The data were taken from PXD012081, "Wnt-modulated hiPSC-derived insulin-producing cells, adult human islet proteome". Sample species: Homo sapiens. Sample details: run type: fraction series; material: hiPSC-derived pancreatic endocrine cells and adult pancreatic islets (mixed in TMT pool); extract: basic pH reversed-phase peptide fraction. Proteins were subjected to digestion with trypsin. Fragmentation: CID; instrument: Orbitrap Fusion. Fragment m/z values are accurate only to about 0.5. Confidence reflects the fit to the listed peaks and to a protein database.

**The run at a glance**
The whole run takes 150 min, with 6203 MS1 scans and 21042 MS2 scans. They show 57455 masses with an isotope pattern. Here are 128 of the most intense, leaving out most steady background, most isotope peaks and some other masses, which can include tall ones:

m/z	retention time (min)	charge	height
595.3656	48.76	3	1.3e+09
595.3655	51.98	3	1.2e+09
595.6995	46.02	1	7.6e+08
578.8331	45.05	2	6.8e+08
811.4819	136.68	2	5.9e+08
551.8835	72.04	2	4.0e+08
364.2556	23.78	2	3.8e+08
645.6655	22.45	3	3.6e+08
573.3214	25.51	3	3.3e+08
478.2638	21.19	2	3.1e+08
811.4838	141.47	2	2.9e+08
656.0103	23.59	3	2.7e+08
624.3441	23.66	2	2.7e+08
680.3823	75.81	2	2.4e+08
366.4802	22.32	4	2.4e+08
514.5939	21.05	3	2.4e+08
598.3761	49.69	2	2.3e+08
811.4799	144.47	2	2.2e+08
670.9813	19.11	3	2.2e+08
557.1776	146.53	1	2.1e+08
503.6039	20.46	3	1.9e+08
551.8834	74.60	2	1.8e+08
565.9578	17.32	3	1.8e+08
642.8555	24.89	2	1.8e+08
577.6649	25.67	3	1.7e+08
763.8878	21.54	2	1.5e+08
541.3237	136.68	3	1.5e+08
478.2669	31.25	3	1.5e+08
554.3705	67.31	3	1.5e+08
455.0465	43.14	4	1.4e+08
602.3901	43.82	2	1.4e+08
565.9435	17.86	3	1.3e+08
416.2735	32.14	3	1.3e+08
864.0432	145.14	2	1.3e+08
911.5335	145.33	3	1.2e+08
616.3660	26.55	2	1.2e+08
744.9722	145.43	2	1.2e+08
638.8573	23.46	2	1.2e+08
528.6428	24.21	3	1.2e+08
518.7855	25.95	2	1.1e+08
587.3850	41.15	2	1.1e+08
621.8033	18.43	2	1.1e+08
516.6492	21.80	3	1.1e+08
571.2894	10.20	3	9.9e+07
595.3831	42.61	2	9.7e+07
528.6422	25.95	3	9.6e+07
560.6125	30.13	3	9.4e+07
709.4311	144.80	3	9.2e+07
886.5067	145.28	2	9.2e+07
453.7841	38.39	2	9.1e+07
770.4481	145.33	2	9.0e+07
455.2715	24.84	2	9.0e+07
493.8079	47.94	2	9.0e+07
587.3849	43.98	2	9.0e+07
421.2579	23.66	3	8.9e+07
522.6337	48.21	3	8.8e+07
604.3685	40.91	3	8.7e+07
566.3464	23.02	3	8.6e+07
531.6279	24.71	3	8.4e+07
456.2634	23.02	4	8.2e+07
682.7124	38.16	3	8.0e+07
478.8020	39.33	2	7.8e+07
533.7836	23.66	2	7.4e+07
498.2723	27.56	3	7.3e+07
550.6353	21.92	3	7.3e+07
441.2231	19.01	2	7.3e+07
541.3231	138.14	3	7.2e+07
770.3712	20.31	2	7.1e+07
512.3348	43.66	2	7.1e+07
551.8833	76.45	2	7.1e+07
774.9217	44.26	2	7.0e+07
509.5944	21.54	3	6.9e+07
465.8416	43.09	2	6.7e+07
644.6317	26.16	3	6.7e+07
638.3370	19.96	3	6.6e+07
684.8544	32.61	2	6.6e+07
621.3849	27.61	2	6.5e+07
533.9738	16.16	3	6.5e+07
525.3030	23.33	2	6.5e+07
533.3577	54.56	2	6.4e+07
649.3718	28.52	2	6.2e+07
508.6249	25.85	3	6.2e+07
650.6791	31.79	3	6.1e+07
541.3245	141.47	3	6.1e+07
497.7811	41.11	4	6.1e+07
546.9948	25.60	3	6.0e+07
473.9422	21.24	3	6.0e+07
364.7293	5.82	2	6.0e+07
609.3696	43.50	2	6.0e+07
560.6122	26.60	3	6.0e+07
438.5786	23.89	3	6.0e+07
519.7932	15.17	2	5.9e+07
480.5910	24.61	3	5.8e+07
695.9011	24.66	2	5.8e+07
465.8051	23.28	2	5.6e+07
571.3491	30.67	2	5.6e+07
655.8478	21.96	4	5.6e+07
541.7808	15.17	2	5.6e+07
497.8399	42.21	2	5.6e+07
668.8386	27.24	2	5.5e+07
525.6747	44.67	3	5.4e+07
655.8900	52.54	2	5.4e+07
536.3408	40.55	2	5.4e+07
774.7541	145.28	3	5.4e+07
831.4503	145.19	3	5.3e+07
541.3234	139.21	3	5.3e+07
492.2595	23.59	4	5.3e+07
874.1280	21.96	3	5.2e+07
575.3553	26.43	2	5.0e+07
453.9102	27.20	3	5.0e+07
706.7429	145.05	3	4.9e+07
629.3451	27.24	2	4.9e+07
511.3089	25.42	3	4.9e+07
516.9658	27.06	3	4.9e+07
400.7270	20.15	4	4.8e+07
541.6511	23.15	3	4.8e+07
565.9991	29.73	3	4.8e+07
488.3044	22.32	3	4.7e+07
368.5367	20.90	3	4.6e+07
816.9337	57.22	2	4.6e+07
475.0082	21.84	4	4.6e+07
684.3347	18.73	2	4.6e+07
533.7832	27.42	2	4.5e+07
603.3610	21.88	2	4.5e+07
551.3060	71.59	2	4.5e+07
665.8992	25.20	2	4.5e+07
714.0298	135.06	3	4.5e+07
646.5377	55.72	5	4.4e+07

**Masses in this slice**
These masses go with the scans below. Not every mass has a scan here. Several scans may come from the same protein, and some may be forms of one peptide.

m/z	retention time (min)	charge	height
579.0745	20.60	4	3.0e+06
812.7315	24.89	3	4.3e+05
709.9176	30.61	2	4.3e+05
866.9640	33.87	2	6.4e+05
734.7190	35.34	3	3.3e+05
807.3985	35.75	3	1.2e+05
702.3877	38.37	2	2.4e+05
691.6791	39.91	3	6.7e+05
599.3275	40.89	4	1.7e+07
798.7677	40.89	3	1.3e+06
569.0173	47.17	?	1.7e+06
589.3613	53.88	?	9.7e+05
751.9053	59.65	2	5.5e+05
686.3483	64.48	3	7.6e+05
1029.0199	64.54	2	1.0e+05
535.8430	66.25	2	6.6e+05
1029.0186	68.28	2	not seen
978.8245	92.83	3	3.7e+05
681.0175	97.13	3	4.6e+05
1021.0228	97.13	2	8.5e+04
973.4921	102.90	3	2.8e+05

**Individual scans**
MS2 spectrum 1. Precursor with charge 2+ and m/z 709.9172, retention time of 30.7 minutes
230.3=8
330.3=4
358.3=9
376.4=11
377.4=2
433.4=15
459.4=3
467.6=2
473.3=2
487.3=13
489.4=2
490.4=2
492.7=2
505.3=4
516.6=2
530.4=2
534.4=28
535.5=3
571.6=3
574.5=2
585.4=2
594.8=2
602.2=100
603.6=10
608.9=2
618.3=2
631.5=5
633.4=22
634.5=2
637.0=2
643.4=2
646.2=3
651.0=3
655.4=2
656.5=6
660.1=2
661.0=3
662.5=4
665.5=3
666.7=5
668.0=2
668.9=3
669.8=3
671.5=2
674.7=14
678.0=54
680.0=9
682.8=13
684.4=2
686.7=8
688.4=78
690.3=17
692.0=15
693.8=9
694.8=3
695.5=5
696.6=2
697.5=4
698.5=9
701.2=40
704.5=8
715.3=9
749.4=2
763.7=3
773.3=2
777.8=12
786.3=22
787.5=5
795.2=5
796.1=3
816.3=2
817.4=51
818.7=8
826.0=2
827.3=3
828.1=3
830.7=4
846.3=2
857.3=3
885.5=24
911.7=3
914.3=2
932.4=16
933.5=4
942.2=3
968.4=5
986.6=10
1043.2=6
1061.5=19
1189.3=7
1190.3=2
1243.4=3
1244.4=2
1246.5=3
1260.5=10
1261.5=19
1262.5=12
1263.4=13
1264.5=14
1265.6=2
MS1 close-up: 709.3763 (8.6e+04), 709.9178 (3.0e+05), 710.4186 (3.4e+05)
Labelled peaks:
y(1) +K[+229.1629]	376.4
y(2) +G	433.4
y(3) +T	534.4
y(4) +V	633.4
y(5) +A	704.5
y(6) +I	817.4
y(7) +D	932.4
y(8) +E	1061.5
b(1) +[+229.1629]-Q	358.3
b(2) +E	487.3
b(3) +D	602.2
b(4) +I	715.3
b(5) +A	786.3
b(6) +V	885.5
b(7) +T	986.6
b(4)-H2O	697.5
a(1)	330.3
a(2)	459.4
prec-H2O²⁺	701.2
y(1) isotope	377.4
y(3) isotope	535.5
y(4) isotope	634.5
y(7) isotope	933.5
Likeliest peptide: [+229.1629]-QEDIAVTGK[+229.1629]
Match confidence: 99%
Alternatives: -

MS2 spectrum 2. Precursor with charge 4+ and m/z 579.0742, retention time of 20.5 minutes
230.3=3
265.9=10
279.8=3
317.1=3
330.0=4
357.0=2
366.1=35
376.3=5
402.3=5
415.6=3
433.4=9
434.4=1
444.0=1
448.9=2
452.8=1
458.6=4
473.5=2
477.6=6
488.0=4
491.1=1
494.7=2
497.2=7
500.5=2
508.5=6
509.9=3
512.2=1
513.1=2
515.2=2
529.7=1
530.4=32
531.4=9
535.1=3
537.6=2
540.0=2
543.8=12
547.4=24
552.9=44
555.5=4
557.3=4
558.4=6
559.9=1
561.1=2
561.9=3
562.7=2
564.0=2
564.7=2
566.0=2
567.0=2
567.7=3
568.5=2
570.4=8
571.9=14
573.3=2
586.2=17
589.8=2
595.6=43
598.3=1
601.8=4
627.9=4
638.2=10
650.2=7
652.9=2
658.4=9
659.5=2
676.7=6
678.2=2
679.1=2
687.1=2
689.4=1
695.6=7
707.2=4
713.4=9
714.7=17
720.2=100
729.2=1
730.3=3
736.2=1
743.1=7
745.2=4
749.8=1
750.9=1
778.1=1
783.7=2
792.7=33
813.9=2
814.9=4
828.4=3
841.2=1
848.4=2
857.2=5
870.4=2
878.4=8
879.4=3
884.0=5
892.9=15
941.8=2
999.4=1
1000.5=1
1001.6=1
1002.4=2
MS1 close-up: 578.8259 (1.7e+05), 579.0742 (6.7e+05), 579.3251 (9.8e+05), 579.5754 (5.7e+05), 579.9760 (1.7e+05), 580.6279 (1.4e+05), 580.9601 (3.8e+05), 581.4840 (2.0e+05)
Labelled peaks:
y(1) +K[+229.1629]	376.3
y(2) +G	433.4
y(3) +P	530.4
y(3)²⁺	265.9
y(5) +GA	658.4
y(10)²⁺	714.7
y(11)²⁺ +G	743.1
y(12)²⁺ +V	792.7
y(14)³⁺ +GD	586.2
y(15)³⁺ +R	638.2
b(2) +[+229.1629]-GD	402.3
b(3) +R	558.4
b(5) +GD	730.3
b(5)²⁺	366.1
b(12)³⁺	552.9
b(13)³⁺ +G	571.9
b(14)²⁺ +A	892.9
b(14)³⁺	595.6
b(5)-NH3	713.4
y(2) isotope	434.4
y(3) isotope	531.4
y(5) isotope	659.5
Likeliest peptide: [+229.1629]-GDRGDVGEK[+229.1629]GPEGAPGK[+229.1629]
Match confidence: 99%
Alternatives: -

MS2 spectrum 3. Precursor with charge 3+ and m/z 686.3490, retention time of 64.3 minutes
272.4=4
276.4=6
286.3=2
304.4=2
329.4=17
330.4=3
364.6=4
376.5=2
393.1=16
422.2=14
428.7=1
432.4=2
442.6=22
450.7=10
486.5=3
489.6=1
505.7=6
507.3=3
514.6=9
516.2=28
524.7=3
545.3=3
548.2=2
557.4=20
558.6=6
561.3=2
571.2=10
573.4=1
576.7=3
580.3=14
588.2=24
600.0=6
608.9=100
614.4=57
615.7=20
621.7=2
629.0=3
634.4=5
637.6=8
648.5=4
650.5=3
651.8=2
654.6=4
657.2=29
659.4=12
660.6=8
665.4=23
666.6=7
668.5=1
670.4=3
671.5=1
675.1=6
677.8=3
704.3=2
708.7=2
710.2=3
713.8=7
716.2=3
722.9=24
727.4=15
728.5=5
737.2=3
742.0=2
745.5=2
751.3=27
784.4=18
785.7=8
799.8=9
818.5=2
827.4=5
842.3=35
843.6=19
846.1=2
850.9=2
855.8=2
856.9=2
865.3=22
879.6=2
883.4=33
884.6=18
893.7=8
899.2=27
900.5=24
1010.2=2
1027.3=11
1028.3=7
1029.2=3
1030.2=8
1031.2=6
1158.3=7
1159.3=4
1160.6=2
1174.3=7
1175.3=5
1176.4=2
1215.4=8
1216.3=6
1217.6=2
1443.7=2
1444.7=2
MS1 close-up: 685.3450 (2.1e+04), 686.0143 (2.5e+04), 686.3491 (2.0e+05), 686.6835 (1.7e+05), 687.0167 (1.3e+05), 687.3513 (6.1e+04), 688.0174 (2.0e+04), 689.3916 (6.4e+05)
Labelled peaks:
y(3) +GPR	329.4
y(5) +PM	557.4
y(7) +MG	745.5
y(8) +P	842.3
y(9) +G	899.2
y(10) +Q	1027.3
y(10)²⁺	514.6
y(11)²⁺ +M[+15.9949]	588.2
b(6)	727.4
b(7) +G	784.4
b(8) +V	883.4
b(9)²⁺ +M[+15.9949]	516.2
b(14)²⁺	751.3
b(15)²⁺ +P	799.8
b(17)²⁺ +MG	893.7
b(17)-H2O²⁺	884.6
y(6) or b(5)	614.4
b(12)²⁺ or y(13)-NH3²⁺	657.2
b(16)²⁺ or b(8)-H2O	865.3
y(5) isotope	558.6
b(6) isotope	728.5
y(10) isotope	1028.3
Likeliest peptide: [+229.1629]-AGGAQLGVM[+15.9949]QGPMGPMGPR
Match confidence: 99%
Alternatives: -

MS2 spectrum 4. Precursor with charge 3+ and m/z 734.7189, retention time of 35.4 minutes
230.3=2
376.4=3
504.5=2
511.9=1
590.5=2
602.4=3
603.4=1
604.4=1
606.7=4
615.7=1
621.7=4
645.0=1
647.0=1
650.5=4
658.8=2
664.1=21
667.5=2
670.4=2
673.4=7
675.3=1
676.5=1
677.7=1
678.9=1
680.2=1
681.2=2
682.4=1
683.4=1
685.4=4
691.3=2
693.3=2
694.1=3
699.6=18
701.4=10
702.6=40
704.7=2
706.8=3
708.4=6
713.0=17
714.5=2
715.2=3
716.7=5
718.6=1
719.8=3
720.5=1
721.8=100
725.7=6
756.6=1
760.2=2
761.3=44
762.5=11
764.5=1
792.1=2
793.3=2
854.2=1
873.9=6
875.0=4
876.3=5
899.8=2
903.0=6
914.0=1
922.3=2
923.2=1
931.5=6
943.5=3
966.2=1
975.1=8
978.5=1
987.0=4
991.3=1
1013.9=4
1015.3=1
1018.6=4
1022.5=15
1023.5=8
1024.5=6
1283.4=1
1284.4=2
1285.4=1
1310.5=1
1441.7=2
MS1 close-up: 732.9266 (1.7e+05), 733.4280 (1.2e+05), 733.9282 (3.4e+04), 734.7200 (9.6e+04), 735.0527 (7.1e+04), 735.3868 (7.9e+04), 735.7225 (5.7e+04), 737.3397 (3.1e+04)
Labelled peaks:
y(4)	761.3
y(5) +D	876.3
y(11)²⁺	943.5
b(4)	691.3
b(8)²⁺	721.8
b(4)-H2O	673.4
y(3) or b(7)²⁺	664.1
y(4) isotope	762.5
Likeliest peptide: [+229.1629]-SSWTYK[+229.1629]DDPC[+57.0215]QK[+229.1629]
Match confidence: 99%
Alternatives: -

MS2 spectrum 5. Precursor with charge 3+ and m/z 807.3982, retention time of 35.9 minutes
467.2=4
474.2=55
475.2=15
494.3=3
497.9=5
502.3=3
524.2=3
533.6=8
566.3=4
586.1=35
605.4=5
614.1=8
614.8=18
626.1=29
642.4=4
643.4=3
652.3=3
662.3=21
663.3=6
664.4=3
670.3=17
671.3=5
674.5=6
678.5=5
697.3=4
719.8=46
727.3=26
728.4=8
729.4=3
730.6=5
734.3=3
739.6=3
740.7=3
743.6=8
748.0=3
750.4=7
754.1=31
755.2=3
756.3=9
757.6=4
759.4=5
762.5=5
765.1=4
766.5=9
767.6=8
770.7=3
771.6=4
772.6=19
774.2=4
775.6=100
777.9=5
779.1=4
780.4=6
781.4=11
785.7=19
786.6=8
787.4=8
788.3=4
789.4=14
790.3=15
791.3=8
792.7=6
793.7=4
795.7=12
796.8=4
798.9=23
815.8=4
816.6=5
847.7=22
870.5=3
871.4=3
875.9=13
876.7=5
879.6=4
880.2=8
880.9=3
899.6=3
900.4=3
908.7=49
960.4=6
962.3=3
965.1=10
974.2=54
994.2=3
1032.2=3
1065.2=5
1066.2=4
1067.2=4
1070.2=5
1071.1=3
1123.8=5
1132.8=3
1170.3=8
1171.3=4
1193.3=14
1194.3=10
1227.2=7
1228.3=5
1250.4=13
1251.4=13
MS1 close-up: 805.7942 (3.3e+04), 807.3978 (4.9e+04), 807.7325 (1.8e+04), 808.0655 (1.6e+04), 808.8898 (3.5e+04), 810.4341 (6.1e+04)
Labelled peaks:
y(4)	474.2
y(6) +GM	662.3
y(7) +Q	790.3
y(9) +GL	960.4
y(16)²⁺	798.9
y(17)²⁺ +P	847.7
y(18)²⁺ +G	875.9
b(4)	502.3
b(6) +PA	670.3
b(7) +G	727.3
b(13)²⁺	626.1
b(19)²⁺	908.7
b(20)²⁺ +M	974.2
b(6)-H2O	652.3
b(20)-H2O²⁺	965.1
y(4) isotope	475.2
y(6) isotope	663.3
b(6) isotope	671.3
b(7) isotope	728.4
y(7) isotope	791.3
Likeliest peptide: [+229.1629]-GASGPAGPP[+15.9949]GAQGPP[+15.9949]GLQGMP[+15.9949]GER
Match confidence: 70%
Alternatives: other [30%]

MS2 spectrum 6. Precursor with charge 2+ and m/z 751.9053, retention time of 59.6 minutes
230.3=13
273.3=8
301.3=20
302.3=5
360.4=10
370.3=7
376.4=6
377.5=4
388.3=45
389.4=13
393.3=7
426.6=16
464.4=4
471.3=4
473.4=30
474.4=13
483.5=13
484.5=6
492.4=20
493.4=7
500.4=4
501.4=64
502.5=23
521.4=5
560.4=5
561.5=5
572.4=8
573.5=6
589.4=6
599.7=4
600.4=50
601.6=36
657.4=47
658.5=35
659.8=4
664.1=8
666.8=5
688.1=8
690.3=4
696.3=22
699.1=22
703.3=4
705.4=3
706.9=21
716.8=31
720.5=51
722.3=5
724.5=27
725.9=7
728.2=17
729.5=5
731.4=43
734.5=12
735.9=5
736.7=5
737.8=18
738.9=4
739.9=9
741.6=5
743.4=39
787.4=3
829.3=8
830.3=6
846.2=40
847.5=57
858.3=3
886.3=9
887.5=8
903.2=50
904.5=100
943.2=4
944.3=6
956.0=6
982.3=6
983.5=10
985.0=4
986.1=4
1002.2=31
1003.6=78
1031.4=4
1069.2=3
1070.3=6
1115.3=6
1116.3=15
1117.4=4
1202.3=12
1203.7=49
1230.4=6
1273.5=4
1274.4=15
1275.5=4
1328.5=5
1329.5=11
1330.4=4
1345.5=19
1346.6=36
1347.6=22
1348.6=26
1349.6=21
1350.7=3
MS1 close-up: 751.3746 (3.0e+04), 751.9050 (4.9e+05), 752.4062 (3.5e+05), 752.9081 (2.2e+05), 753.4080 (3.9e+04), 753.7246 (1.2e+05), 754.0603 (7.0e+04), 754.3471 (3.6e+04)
Labelled peaks:
y(4)	521.4
y(7) +PPM	846.2
y(8) +G	903.2
y(9) +V	1002.2
b(1) +[+229.1629]-A	301.3
b(2) +S	388.3
b(3) +I	501.4
b(4) +V	600.4
b(5) +G	657.4
y(8)-NH3	886.3
b(2)-H2O	370.3
b(3)-H2O	483.5
a(1)	273.3
a(2)	360.4
a(3)	473.4
a(4)	572.4
b(2) isotope	389.4
b(3)-H2O isotope	484.5
b(3) isotope	502.5
Likeliest peptide: [+229.1629]-ASIVGPPMSC[+57.0215]VR
Match confidence: 99%
Alternatives: -

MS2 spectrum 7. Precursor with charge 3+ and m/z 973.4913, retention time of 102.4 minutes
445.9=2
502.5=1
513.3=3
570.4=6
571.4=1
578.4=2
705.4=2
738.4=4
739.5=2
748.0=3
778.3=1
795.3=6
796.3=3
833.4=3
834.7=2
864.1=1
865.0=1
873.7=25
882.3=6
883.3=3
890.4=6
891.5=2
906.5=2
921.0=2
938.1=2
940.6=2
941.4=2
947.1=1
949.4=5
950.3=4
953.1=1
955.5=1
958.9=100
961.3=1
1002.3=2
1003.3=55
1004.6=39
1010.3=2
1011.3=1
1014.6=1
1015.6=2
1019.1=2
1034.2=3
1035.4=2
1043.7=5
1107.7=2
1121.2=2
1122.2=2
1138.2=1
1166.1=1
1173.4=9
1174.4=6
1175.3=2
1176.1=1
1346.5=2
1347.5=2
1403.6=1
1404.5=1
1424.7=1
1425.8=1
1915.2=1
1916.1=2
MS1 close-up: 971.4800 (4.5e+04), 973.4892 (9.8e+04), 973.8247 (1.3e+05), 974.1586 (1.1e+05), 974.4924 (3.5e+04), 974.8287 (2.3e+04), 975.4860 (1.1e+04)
Labelled peaks:
y(5)	513.3
y(8) +PAG	738.4
y(9) +G	795.3
y(10) +S	882.3
y(17)²⁺	748.0
y(20)²⁺ +PPG	873.7
y(22)²⁺ +P[+15.9949]G	958.9
y(24)²⁺ +GL	1043.7
b(5)	705.4
b(7) +QG	890.4
b(7)²⁺	445.9
b(8) +L	1003.3
b(10) +P[+15.9949]G	1173.4
y(22)-H2O²⁺	949.4
y(8) isotope	739.5
y(9) isotope	796.3
y(10) isotope	883.3
b(7) isotope	891.5
b(10) isotope	1174.4
Likeliest peptide: [+229.1629]-GFTGLQGLP[+15.9949]GPPGPSGDQGASGPAGPSGPR
Match confidence: 35%
Alternatives: other [65%]

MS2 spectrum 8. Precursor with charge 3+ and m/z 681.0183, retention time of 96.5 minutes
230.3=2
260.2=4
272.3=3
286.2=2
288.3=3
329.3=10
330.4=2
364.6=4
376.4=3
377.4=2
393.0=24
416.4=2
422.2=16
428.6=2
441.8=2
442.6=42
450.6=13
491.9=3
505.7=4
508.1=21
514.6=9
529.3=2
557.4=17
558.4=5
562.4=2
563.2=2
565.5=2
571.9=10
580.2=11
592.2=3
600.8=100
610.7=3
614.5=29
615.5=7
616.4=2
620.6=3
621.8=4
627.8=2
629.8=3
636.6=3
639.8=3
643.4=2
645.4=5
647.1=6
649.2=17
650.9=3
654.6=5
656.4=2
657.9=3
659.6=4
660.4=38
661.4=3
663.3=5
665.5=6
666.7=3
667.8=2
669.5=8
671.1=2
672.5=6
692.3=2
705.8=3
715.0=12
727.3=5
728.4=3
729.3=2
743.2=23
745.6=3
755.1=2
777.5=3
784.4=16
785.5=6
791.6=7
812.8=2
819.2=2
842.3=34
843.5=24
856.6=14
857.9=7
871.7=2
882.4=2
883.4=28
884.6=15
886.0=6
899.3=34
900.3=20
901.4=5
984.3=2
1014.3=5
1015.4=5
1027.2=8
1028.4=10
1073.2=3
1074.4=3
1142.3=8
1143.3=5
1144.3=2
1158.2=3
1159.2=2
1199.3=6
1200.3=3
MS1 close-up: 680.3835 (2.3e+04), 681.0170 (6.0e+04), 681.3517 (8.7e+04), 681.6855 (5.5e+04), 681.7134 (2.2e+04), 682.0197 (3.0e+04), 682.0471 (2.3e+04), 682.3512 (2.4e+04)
Compared with scan 3, the neutral mass is about 15.99 Da lighter. Shared peaks include scan 3's b(7), b(8), y(3), y(5), y(8), y(9) and y(10)²⁺. Shifted by that mass, divided by the ion's charge: scan 3's b(9)²⁺ to 508.1, b(14)²⁺ to 743.2, y(11)²⁺ to 580.2.
Labelled peaks:
y(2) +PR	272.3
y(3) +G	329.3
y(5) +PM	557.4
y(8) +PMG	842.3
y(8)²⁺	422.2
y(9) +G	899.3
y(9)²⁺	450.6
y(10)²⁺ +Q	514.6
y(11)²⁺ +M	580.2
y(13)²⁺ +GV	657.9
b(7)	784.4
b(7)²⁺	393.0
b(8) +V	883.4
b(8)²⁺	442.6
b(9)²⁺ +M	508.1
b(10)²⁺ +Q	571.9
b(11)²⁺ +G	600.8
b(12)²⁺ +P	649.2
b(14)²⁺ +MG	743.2
b(5) or y(6)	614.5
y(5) isotope	558.4
b(7) isotope	785.5
b(8) isotope	884.6
y(9) isotope	900.3
Likeliest peptide: [+229.1629]-AGGAQLGVMQGPMGPMGPR
Match confidence: 99%
Alternatives: -

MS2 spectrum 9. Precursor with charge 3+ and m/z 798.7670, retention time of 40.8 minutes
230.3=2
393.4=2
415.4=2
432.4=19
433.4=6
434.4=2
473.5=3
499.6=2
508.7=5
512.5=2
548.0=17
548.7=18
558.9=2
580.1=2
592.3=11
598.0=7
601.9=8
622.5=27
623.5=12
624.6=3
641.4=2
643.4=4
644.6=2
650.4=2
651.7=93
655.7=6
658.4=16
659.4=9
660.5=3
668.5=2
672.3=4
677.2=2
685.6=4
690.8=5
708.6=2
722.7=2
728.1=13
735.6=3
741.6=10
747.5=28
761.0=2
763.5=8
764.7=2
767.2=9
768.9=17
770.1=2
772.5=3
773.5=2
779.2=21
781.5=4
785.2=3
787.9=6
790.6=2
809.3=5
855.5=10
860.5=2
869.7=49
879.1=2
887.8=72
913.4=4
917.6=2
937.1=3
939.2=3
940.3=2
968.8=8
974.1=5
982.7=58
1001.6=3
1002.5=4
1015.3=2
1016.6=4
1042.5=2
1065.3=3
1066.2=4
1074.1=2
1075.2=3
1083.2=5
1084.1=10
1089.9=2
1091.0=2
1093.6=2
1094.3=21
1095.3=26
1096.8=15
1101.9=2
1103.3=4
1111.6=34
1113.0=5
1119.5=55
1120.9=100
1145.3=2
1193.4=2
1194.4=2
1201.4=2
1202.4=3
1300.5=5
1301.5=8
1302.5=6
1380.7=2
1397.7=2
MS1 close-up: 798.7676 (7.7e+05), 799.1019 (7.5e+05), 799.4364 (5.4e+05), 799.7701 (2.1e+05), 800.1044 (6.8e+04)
Labelled peaks:
y(3) +PC[+57.0215]R	432.4
y(5) +PE	658.4
y(6)²⁺ +K[+229.1629]	508.7
y(12)²⁺	1001.6
b(1) +[+229.1629]-Y	393.4
b(3) +ND	622.5
b(5)²⁺ +K[+229.1629]D	548.0
y(5)-NH3	641.4
y(3) isotope	433.4
b(3) isotope	623.5
y(5) isotope	659.4
Likeliest peptide: [+229.1629]-YNDK[+229.1629]DVWK[+229.1629]PEPC[+57.0215]R
Match confidence: 90%
Alternatives: -

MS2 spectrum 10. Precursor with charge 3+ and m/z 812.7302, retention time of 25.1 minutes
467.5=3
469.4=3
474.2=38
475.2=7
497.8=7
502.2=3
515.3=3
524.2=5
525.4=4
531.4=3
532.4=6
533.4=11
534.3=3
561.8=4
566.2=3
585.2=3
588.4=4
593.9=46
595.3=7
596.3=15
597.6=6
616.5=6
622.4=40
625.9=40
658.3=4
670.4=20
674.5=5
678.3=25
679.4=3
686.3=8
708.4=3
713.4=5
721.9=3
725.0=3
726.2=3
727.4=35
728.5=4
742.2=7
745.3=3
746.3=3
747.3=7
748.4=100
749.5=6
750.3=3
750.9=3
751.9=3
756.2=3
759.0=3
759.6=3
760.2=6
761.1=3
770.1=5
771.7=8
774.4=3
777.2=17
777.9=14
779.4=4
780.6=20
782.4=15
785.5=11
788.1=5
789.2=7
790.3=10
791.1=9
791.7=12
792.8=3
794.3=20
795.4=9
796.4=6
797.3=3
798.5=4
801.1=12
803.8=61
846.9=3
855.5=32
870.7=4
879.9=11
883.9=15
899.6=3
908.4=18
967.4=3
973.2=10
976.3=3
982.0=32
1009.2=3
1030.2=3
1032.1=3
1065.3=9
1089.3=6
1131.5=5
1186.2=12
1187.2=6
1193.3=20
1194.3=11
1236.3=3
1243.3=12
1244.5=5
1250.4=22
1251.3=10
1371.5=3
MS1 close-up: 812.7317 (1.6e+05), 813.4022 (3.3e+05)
Labelled peaks:
y(4)	474.2
y(6) +GM[+15.9949]	678.3
y(10)	1089.3
y(11) +P	1186.2
y(11)²⁺	593.9
y(12) +G	1243.3
y(12)²⁺	622.4
y(13) +Q	1371.5
y(13)²⁺	686.3
y(17)²⁺	855.5
y(18)²⁺ +G	883.9
b(4)	502.2
b(6) +PA	670.4
b(7) +G	727.4
b(11)	1065.3
b(11)²⁺	533.4
b(12) +Q	1193.3
b(13) +G	1250.4
b(13)²⁺	625.9
b(18)²⁺	879.9
b(19)²⁺ +G	908.4
b(20)²⁺ +M[+15.9949]	982.0
b(20)-H2O²⁺	973.2
y(4) isotope	475.2
y(6) isotope	679.4
b(7) isotope	728.5
y(11) isotope	1187.2
b(12) isotope	1194.3
y(12) isotope	1244.5
b(13) isotope	1251.3
Likeliest peptide: [+229.1629]-GASGPAGPP[+15.9949]GAQGPP[+15.9949]GLQGM[+15.9949]P[+15.9949]GER
Match confidence: 65%
Alternatives: [+229.1629]-GASGPAGP[+15.9949]PGAQGPP[+15.9949]GLQGM[+15.9949]P[+15.9949]GER [10%]; other [25%]

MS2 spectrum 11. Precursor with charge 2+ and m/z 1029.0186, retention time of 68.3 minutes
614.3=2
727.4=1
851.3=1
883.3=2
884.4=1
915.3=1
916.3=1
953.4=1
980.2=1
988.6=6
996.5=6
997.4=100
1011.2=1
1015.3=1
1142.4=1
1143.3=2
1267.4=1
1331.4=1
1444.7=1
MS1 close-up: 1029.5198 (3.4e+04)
Labelled peaks:
b(9)-H2O	996.5
b(9)-NH3	997.4
Likeliest peptide: [+229.1629]-AGGAQLGVMQGPMGPM[+15.9949]GPR
Match confidence: 35%
Alternatives: [+229.1629]-AGGAQLGVMQGPM[+15.9949]GPMGPR [25%]; other [40%]

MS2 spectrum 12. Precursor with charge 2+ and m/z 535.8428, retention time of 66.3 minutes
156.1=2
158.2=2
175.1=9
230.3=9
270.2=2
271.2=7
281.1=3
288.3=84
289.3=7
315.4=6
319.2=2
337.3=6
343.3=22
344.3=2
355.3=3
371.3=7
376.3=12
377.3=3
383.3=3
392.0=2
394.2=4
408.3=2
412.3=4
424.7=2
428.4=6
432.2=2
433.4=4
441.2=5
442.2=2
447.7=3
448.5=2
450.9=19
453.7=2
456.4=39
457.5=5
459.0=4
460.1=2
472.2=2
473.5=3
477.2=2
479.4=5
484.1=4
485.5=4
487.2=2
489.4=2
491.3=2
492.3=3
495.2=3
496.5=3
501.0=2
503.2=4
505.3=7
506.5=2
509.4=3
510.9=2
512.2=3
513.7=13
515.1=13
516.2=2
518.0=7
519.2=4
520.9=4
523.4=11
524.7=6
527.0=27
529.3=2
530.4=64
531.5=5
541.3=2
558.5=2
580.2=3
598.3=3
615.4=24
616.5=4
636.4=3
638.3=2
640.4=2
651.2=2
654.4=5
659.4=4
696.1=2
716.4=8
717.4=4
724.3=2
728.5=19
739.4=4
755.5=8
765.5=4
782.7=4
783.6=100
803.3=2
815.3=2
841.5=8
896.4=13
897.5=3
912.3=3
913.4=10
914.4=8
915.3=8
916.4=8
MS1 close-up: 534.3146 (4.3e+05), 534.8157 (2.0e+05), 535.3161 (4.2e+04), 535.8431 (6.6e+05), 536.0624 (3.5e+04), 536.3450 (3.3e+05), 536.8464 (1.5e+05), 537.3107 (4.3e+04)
Labelled peaks:
y(1) +R	175.1
y(2) +L	288.3
y(5) +PTE	615.4
y(6) +I	728.5
b(1) +[+229.1629]-L	343.3
b(2) +I	456.4
b(4) +PT	654.4
b(5) +E	783.6
y(2)-NH3	271.2
b(4)-H2O	636.4
b(5)-H2O	765.5
a(1)	315.4
a(2)	428.4
prec-H2O²⁺	527.0
b(2) isotope	457.5
y(5) isotope	616.5
Likeliest peptide: [+229.1629]-LIPTELR
Match confidence: 80%
Alternatives: [+229.1629]-IIPTEIR [20%]

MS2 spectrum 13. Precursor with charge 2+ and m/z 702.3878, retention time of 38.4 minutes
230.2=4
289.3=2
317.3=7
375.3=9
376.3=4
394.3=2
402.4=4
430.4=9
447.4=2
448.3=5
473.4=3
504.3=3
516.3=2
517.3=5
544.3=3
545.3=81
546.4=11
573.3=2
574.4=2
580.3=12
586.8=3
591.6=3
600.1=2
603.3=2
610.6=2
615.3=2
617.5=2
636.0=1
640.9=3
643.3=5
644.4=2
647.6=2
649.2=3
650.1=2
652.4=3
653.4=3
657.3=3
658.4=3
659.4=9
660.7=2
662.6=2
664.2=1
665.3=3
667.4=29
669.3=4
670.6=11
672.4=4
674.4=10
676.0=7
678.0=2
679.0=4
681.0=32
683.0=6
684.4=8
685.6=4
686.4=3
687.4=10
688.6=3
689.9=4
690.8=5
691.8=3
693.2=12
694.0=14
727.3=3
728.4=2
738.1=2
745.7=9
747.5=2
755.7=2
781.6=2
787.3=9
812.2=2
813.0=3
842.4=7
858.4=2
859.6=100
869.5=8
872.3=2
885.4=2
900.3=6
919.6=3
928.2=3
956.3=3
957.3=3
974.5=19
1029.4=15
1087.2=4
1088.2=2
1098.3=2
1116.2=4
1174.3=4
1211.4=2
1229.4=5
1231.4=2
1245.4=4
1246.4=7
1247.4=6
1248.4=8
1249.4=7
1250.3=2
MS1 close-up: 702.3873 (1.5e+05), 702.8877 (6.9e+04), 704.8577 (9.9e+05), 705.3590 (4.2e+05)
Labelled peaks:
y(3) +SIR	375.3
y(4) +E	504.3
y(5) +I	617.5
y(6) +Q	745.7
y(7) +N	859.6
y(8) +N[+0.9840]	974.5
b(1) +[+229.1629]-S	317.3
b(2) +L	430.4
b(3) +N[+0.9840]	545.3
b(4) +N	659.4
b(5) +Q	787.3
b(7) +IE	1029.4
a(1)	289.3
a(2)	402.4
a(3)	517.3
prec-H2O²⁺	693.2
b(3) isotope	546.4
Likeliest peptide: [+229.1629]-SLN[+0.9840]NQIESIR
Match confidence: 98%
Alternatives: -

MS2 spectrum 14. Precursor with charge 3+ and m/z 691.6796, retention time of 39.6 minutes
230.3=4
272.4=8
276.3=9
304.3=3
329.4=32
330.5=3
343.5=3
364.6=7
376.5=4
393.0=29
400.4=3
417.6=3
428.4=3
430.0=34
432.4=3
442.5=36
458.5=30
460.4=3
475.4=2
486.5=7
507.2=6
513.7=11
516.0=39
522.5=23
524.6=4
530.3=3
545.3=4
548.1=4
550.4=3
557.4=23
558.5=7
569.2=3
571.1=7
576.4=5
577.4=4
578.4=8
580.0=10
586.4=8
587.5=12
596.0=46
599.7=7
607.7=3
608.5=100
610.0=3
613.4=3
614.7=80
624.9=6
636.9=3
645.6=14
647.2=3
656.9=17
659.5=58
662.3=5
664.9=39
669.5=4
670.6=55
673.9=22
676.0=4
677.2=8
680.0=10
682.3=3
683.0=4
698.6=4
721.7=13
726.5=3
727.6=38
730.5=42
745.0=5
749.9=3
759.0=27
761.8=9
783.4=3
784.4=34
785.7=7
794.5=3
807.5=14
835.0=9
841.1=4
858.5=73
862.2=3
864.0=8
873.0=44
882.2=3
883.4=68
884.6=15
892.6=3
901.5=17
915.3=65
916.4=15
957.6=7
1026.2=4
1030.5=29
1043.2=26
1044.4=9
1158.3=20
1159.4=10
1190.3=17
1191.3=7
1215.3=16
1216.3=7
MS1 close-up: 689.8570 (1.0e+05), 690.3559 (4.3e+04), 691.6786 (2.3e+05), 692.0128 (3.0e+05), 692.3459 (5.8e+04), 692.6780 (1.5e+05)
Compared with scan 3, the neutral mass is about 15.99 Da heavier. Recurring here: that scan's b(6), b(7), b(8), b(9)²⁺, y(3) and y(5). Moved by the same mass, divided by the ion's charge: scan 3's b(14)²⁺ to 759.0, b(15)²⁺ to 807.5, b(17)²⁺ to 901.5, y(8) to 858.5, y(10)²⁺ to 522.5.
Labelled peaks:
y(2) +PR	272.4
y(3) +G	329.4
y(4) +M	460.4
y(5) +P	557.4
y(8) +PM[+15.9949]G	858.5
y(8)²⁺	430.0
y(9)²⁺ +G	458.5
y(10)²⁺ +Q	522.5
y(11)²⁺ +M[+15.9949]	596.0
y(12)²⁺ +V	645.6
y(13)²⁺ +G	673.9
y(15)²⁺ +QL	794.5
b(4)	486.5
b(6) +QL	727.6
b(7) +G	784.4
b(7)²⁺	393.0
b(8) +V	883.4
b(9) +M[+15.9949]	1030.5
b(9)²⁺	516.0
b(10)²⁺ +Q	580.0
b(11)²⁺ +G	608.5
b(12)²⁺ +P	656.9
b(14)²⁺ +M[+15.9949]G	759.0
b(15)²⁺ +P	807.5
b(16)²⁺ +M	873.0
b(17)²⁺ +G	901.5
b(16)-H2O²⁺	864.0
y(6) or b(5)	614.7
y(14)²⁺ or b(13)²⁺	730.5
y(5) isotope	558.5
b(8) isotope	884.6
Likeliest peptide: [+229.1629]-AGGAQLGVM[+15.9949]QGPM[+15.9949]GPMGPR
Match confidence: 99%
Alternatives: -

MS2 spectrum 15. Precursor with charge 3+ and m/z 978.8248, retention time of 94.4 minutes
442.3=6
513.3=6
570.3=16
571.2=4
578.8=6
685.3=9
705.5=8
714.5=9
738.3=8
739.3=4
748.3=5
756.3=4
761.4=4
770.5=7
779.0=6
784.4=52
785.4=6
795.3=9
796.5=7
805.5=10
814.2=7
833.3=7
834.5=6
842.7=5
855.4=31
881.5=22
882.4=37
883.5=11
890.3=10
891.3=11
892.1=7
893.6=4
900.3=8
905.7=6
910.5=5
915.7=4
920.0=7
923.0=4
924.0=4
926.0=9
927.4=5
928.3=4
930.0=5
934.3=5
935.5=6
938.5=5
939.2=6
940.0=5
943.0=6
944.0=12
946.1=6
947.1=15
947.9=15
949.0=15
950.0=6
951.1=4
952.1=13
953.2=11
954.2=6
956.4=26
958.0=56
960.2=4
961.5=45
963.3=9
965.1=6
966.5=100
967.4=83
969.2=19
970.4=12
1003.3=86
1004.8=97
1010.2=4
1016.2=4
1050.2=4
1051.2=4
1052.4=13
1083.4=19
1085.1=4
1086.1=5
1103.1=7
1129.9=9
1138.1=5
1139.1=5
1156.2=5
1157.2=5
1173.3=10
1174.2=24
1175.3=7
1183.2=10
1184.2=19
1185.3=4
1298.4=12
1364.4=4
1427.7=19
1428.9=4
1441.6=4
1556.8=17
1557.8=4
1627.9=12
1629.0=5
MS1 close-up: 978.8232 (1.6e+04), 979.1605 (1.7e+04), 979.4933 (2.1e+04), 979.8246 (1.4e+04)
Labelled peaks:
y(5)	513.3
y(6) +G	570.3
y(8) +PA	738.3
y(9) +G	795.3
y(10) +S	882.4
y(20)²⁺	881.5
y(22)²⁺ +P[+15.9949]G	966.5
b(5)	705.5
b(8) +QGL	1003.3
b(18)²⁺	963.3
b(24)²⁺	1183.2
y(11)-H2O	935.5
b(24)-H2O²⁺	1174.2
b(7) or b(17)-H2O²⁺	890.3
y(6) isotope	571.2
y(8) isotope	739.3
y(10) isotope	883.5
Likeliest peptide: [+229.1629]-GFTGLQGLP[+15.9949]GPP[+15.9949]GPSGDQGASGPAGPSGPR
Match confidence: 30%
Alternatives: other [70%]

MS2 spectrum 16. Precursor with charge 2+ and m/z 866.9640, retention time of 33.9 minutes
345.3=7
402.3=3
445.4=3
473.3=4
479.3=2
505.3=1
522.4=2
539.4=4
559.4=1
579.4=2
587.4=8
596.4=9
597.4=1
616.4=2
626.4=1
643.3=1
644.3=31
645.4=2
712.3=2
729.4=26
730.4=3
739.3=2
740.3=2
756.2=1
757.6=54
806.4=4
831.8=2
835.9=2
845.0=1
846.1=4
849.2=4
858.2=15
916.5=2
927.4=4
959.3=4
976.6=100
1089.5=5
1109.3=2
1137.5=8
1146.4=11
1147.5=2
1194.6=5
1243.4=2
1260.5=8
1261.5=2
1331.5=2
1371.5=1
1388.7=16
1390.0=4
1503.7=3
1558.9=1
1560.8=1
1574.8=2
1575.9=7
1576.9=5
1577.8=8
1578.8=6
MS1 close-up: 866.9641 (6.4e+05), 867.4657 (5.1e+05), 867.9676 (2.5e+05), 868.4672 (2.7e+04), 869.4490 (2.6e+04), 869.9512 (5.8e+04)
Labelled peaks:
y(5)	539.4
y(6) +G	596.4
y(8) +PI	806.4
y(10) +P[+15.9949]G	976.6
y(11) +I	1089.5
y(12) +G	1146.4
y(13) +N	1260.5
y(14) +A	1331.5
y(15) +G	1388.7
b(1) +[+229.1629]-D	345.3
b(2) +G	402.3
b(3) +A	473.3
b(4) +N	587.4
b(5) +G	644.3
b(6) +I	757.6
b(8) +P[+15.9949]G	927.4
b(10) +PI	1137.5
b(11) +G	1194.6
b(15)	1558.9
y(5)-NH3	522.4
y(6)-NH3	579.4
b(6)-H2O	739.3
b(6)-NH3	740.3
a(3)	445.4
a(6)	729.4
prec-H2O²⁺	858.2
y(6) isotope	597.4
b(5) isotope	645.4
y(12) isotope	1147.5
y(13) isotope	1261.5
Likeliest peptide: [+229.1629]-DGANGIP[+15.9949]GPIGPP[+15.9949]GPR
Match confidence: 70%
Alternatives: other [30%]

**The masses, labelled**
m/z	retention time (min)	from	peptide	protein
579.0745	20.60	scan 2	[+229.1629]-GDRGDVGEK[+229.1629]GPEGAPGK[+229.1629]	COL2A1
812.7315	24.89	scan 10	[+229.1629]-GASGPAGPP[+15.9949]GAQGPP[+15.9949]GLQGM[+15.9949]P[+15.9949]GER (uncertain)	COL2A1, if the peptide is right
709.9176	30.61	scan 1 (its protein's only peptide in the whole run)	[+229.1629]-QEDIAVTGK[+229.1629]	VCPIP1 (rests on one peptide)
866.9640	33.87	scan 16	[+229.1629]-DGANGIP[+15.9949]GPIGPP[+15.9949]GPR (uncertain)	COL2A1, if the peptide is right
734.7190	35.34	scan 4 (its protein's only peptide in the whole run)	[+229.1629]-SSWTYK[+229.1629]DDPC[+57.0215]QK[+229.1629]	CLCC1 (rests on one peptide)
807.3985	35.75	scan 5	[+229.1629]-GASGPAGPP[+15.9949]GAQGPP[+15.9949]GLQGMP[+15.9949]GER (uncertain)	COL2A1, if the peptide is right
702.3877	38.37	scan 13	[+229.1629]-SLN[+0.9840]NQIESIR	COL2A1
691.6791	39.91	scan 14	[+229.1629]-AGGAQLGVM[+15.9949]QGPM[+15.9949]GPMGPR	COL2A1
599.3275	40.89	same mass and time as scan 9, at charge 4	[+229.1629]-YNDK[+229.1629]DVWK[+229.1629]PEPC[+57.0215]R	COL2A1
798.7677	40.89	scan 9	[+229.1629]-YNDK[+229.1629]DVWK[+229.1629]PEPC[+57.0215]R	COL2A1
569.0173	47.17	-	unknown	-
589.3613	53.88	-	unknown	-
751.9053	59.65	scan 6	[+229.1629]-ASIVGPPMSC[+57.0215]VR	DICER1
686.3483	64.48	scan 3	[+229.1629]-AGGAQLGVM[+15.9949]QGPMGPMGPR	COL2A1
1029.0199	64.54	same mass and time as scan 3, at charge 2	[+229.1629]-AGGAQLGVM[+15.9949]QGPMGPMGPR	COL2A1
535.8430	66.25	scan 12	[+229.1629]-LIPTELR (I or L uncertain)	IMP4 (or a close relative)
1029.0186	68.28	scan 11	[+229.1629]-AGGAQLGVMQGPMGPM[+15.9949]GPR (only a guess)	COL2A1, if the peptide is right
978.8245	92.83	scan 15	[+229.1629]-GFTGLQGLP[+15.9949]GPP[+15.9949]GPSGDQGASGPAGPSGPR (only a guess)	COL2A1, if the peptide is right
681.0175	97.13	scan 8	[+229.1629]-AGGAQLGVMQGPMGPMGPR	COL2A1
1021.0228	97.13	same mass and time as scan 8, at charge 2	[+229.1629]-AGGAQLGVMQGPMGPMGPR	COL2A1
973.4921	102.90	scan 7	[+229.1629]-GFTGLQGLP[+15.9949]GPPGPSGDQGASGPAGPSGPR (only a guess)	COL2A1, if the peptide is right

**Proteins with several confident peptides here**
- Scans 2, 3, 8, 9, 13 and 14: 4 peptides of Collagen alpha-1(II) chain (COL2A1, P02458). These scans cover residues 41-53, 191-209, 765-781 and 1261-1270 of its 1487 residues. Scans 5, 7, 10, 11, 15 and 16 may belong here too.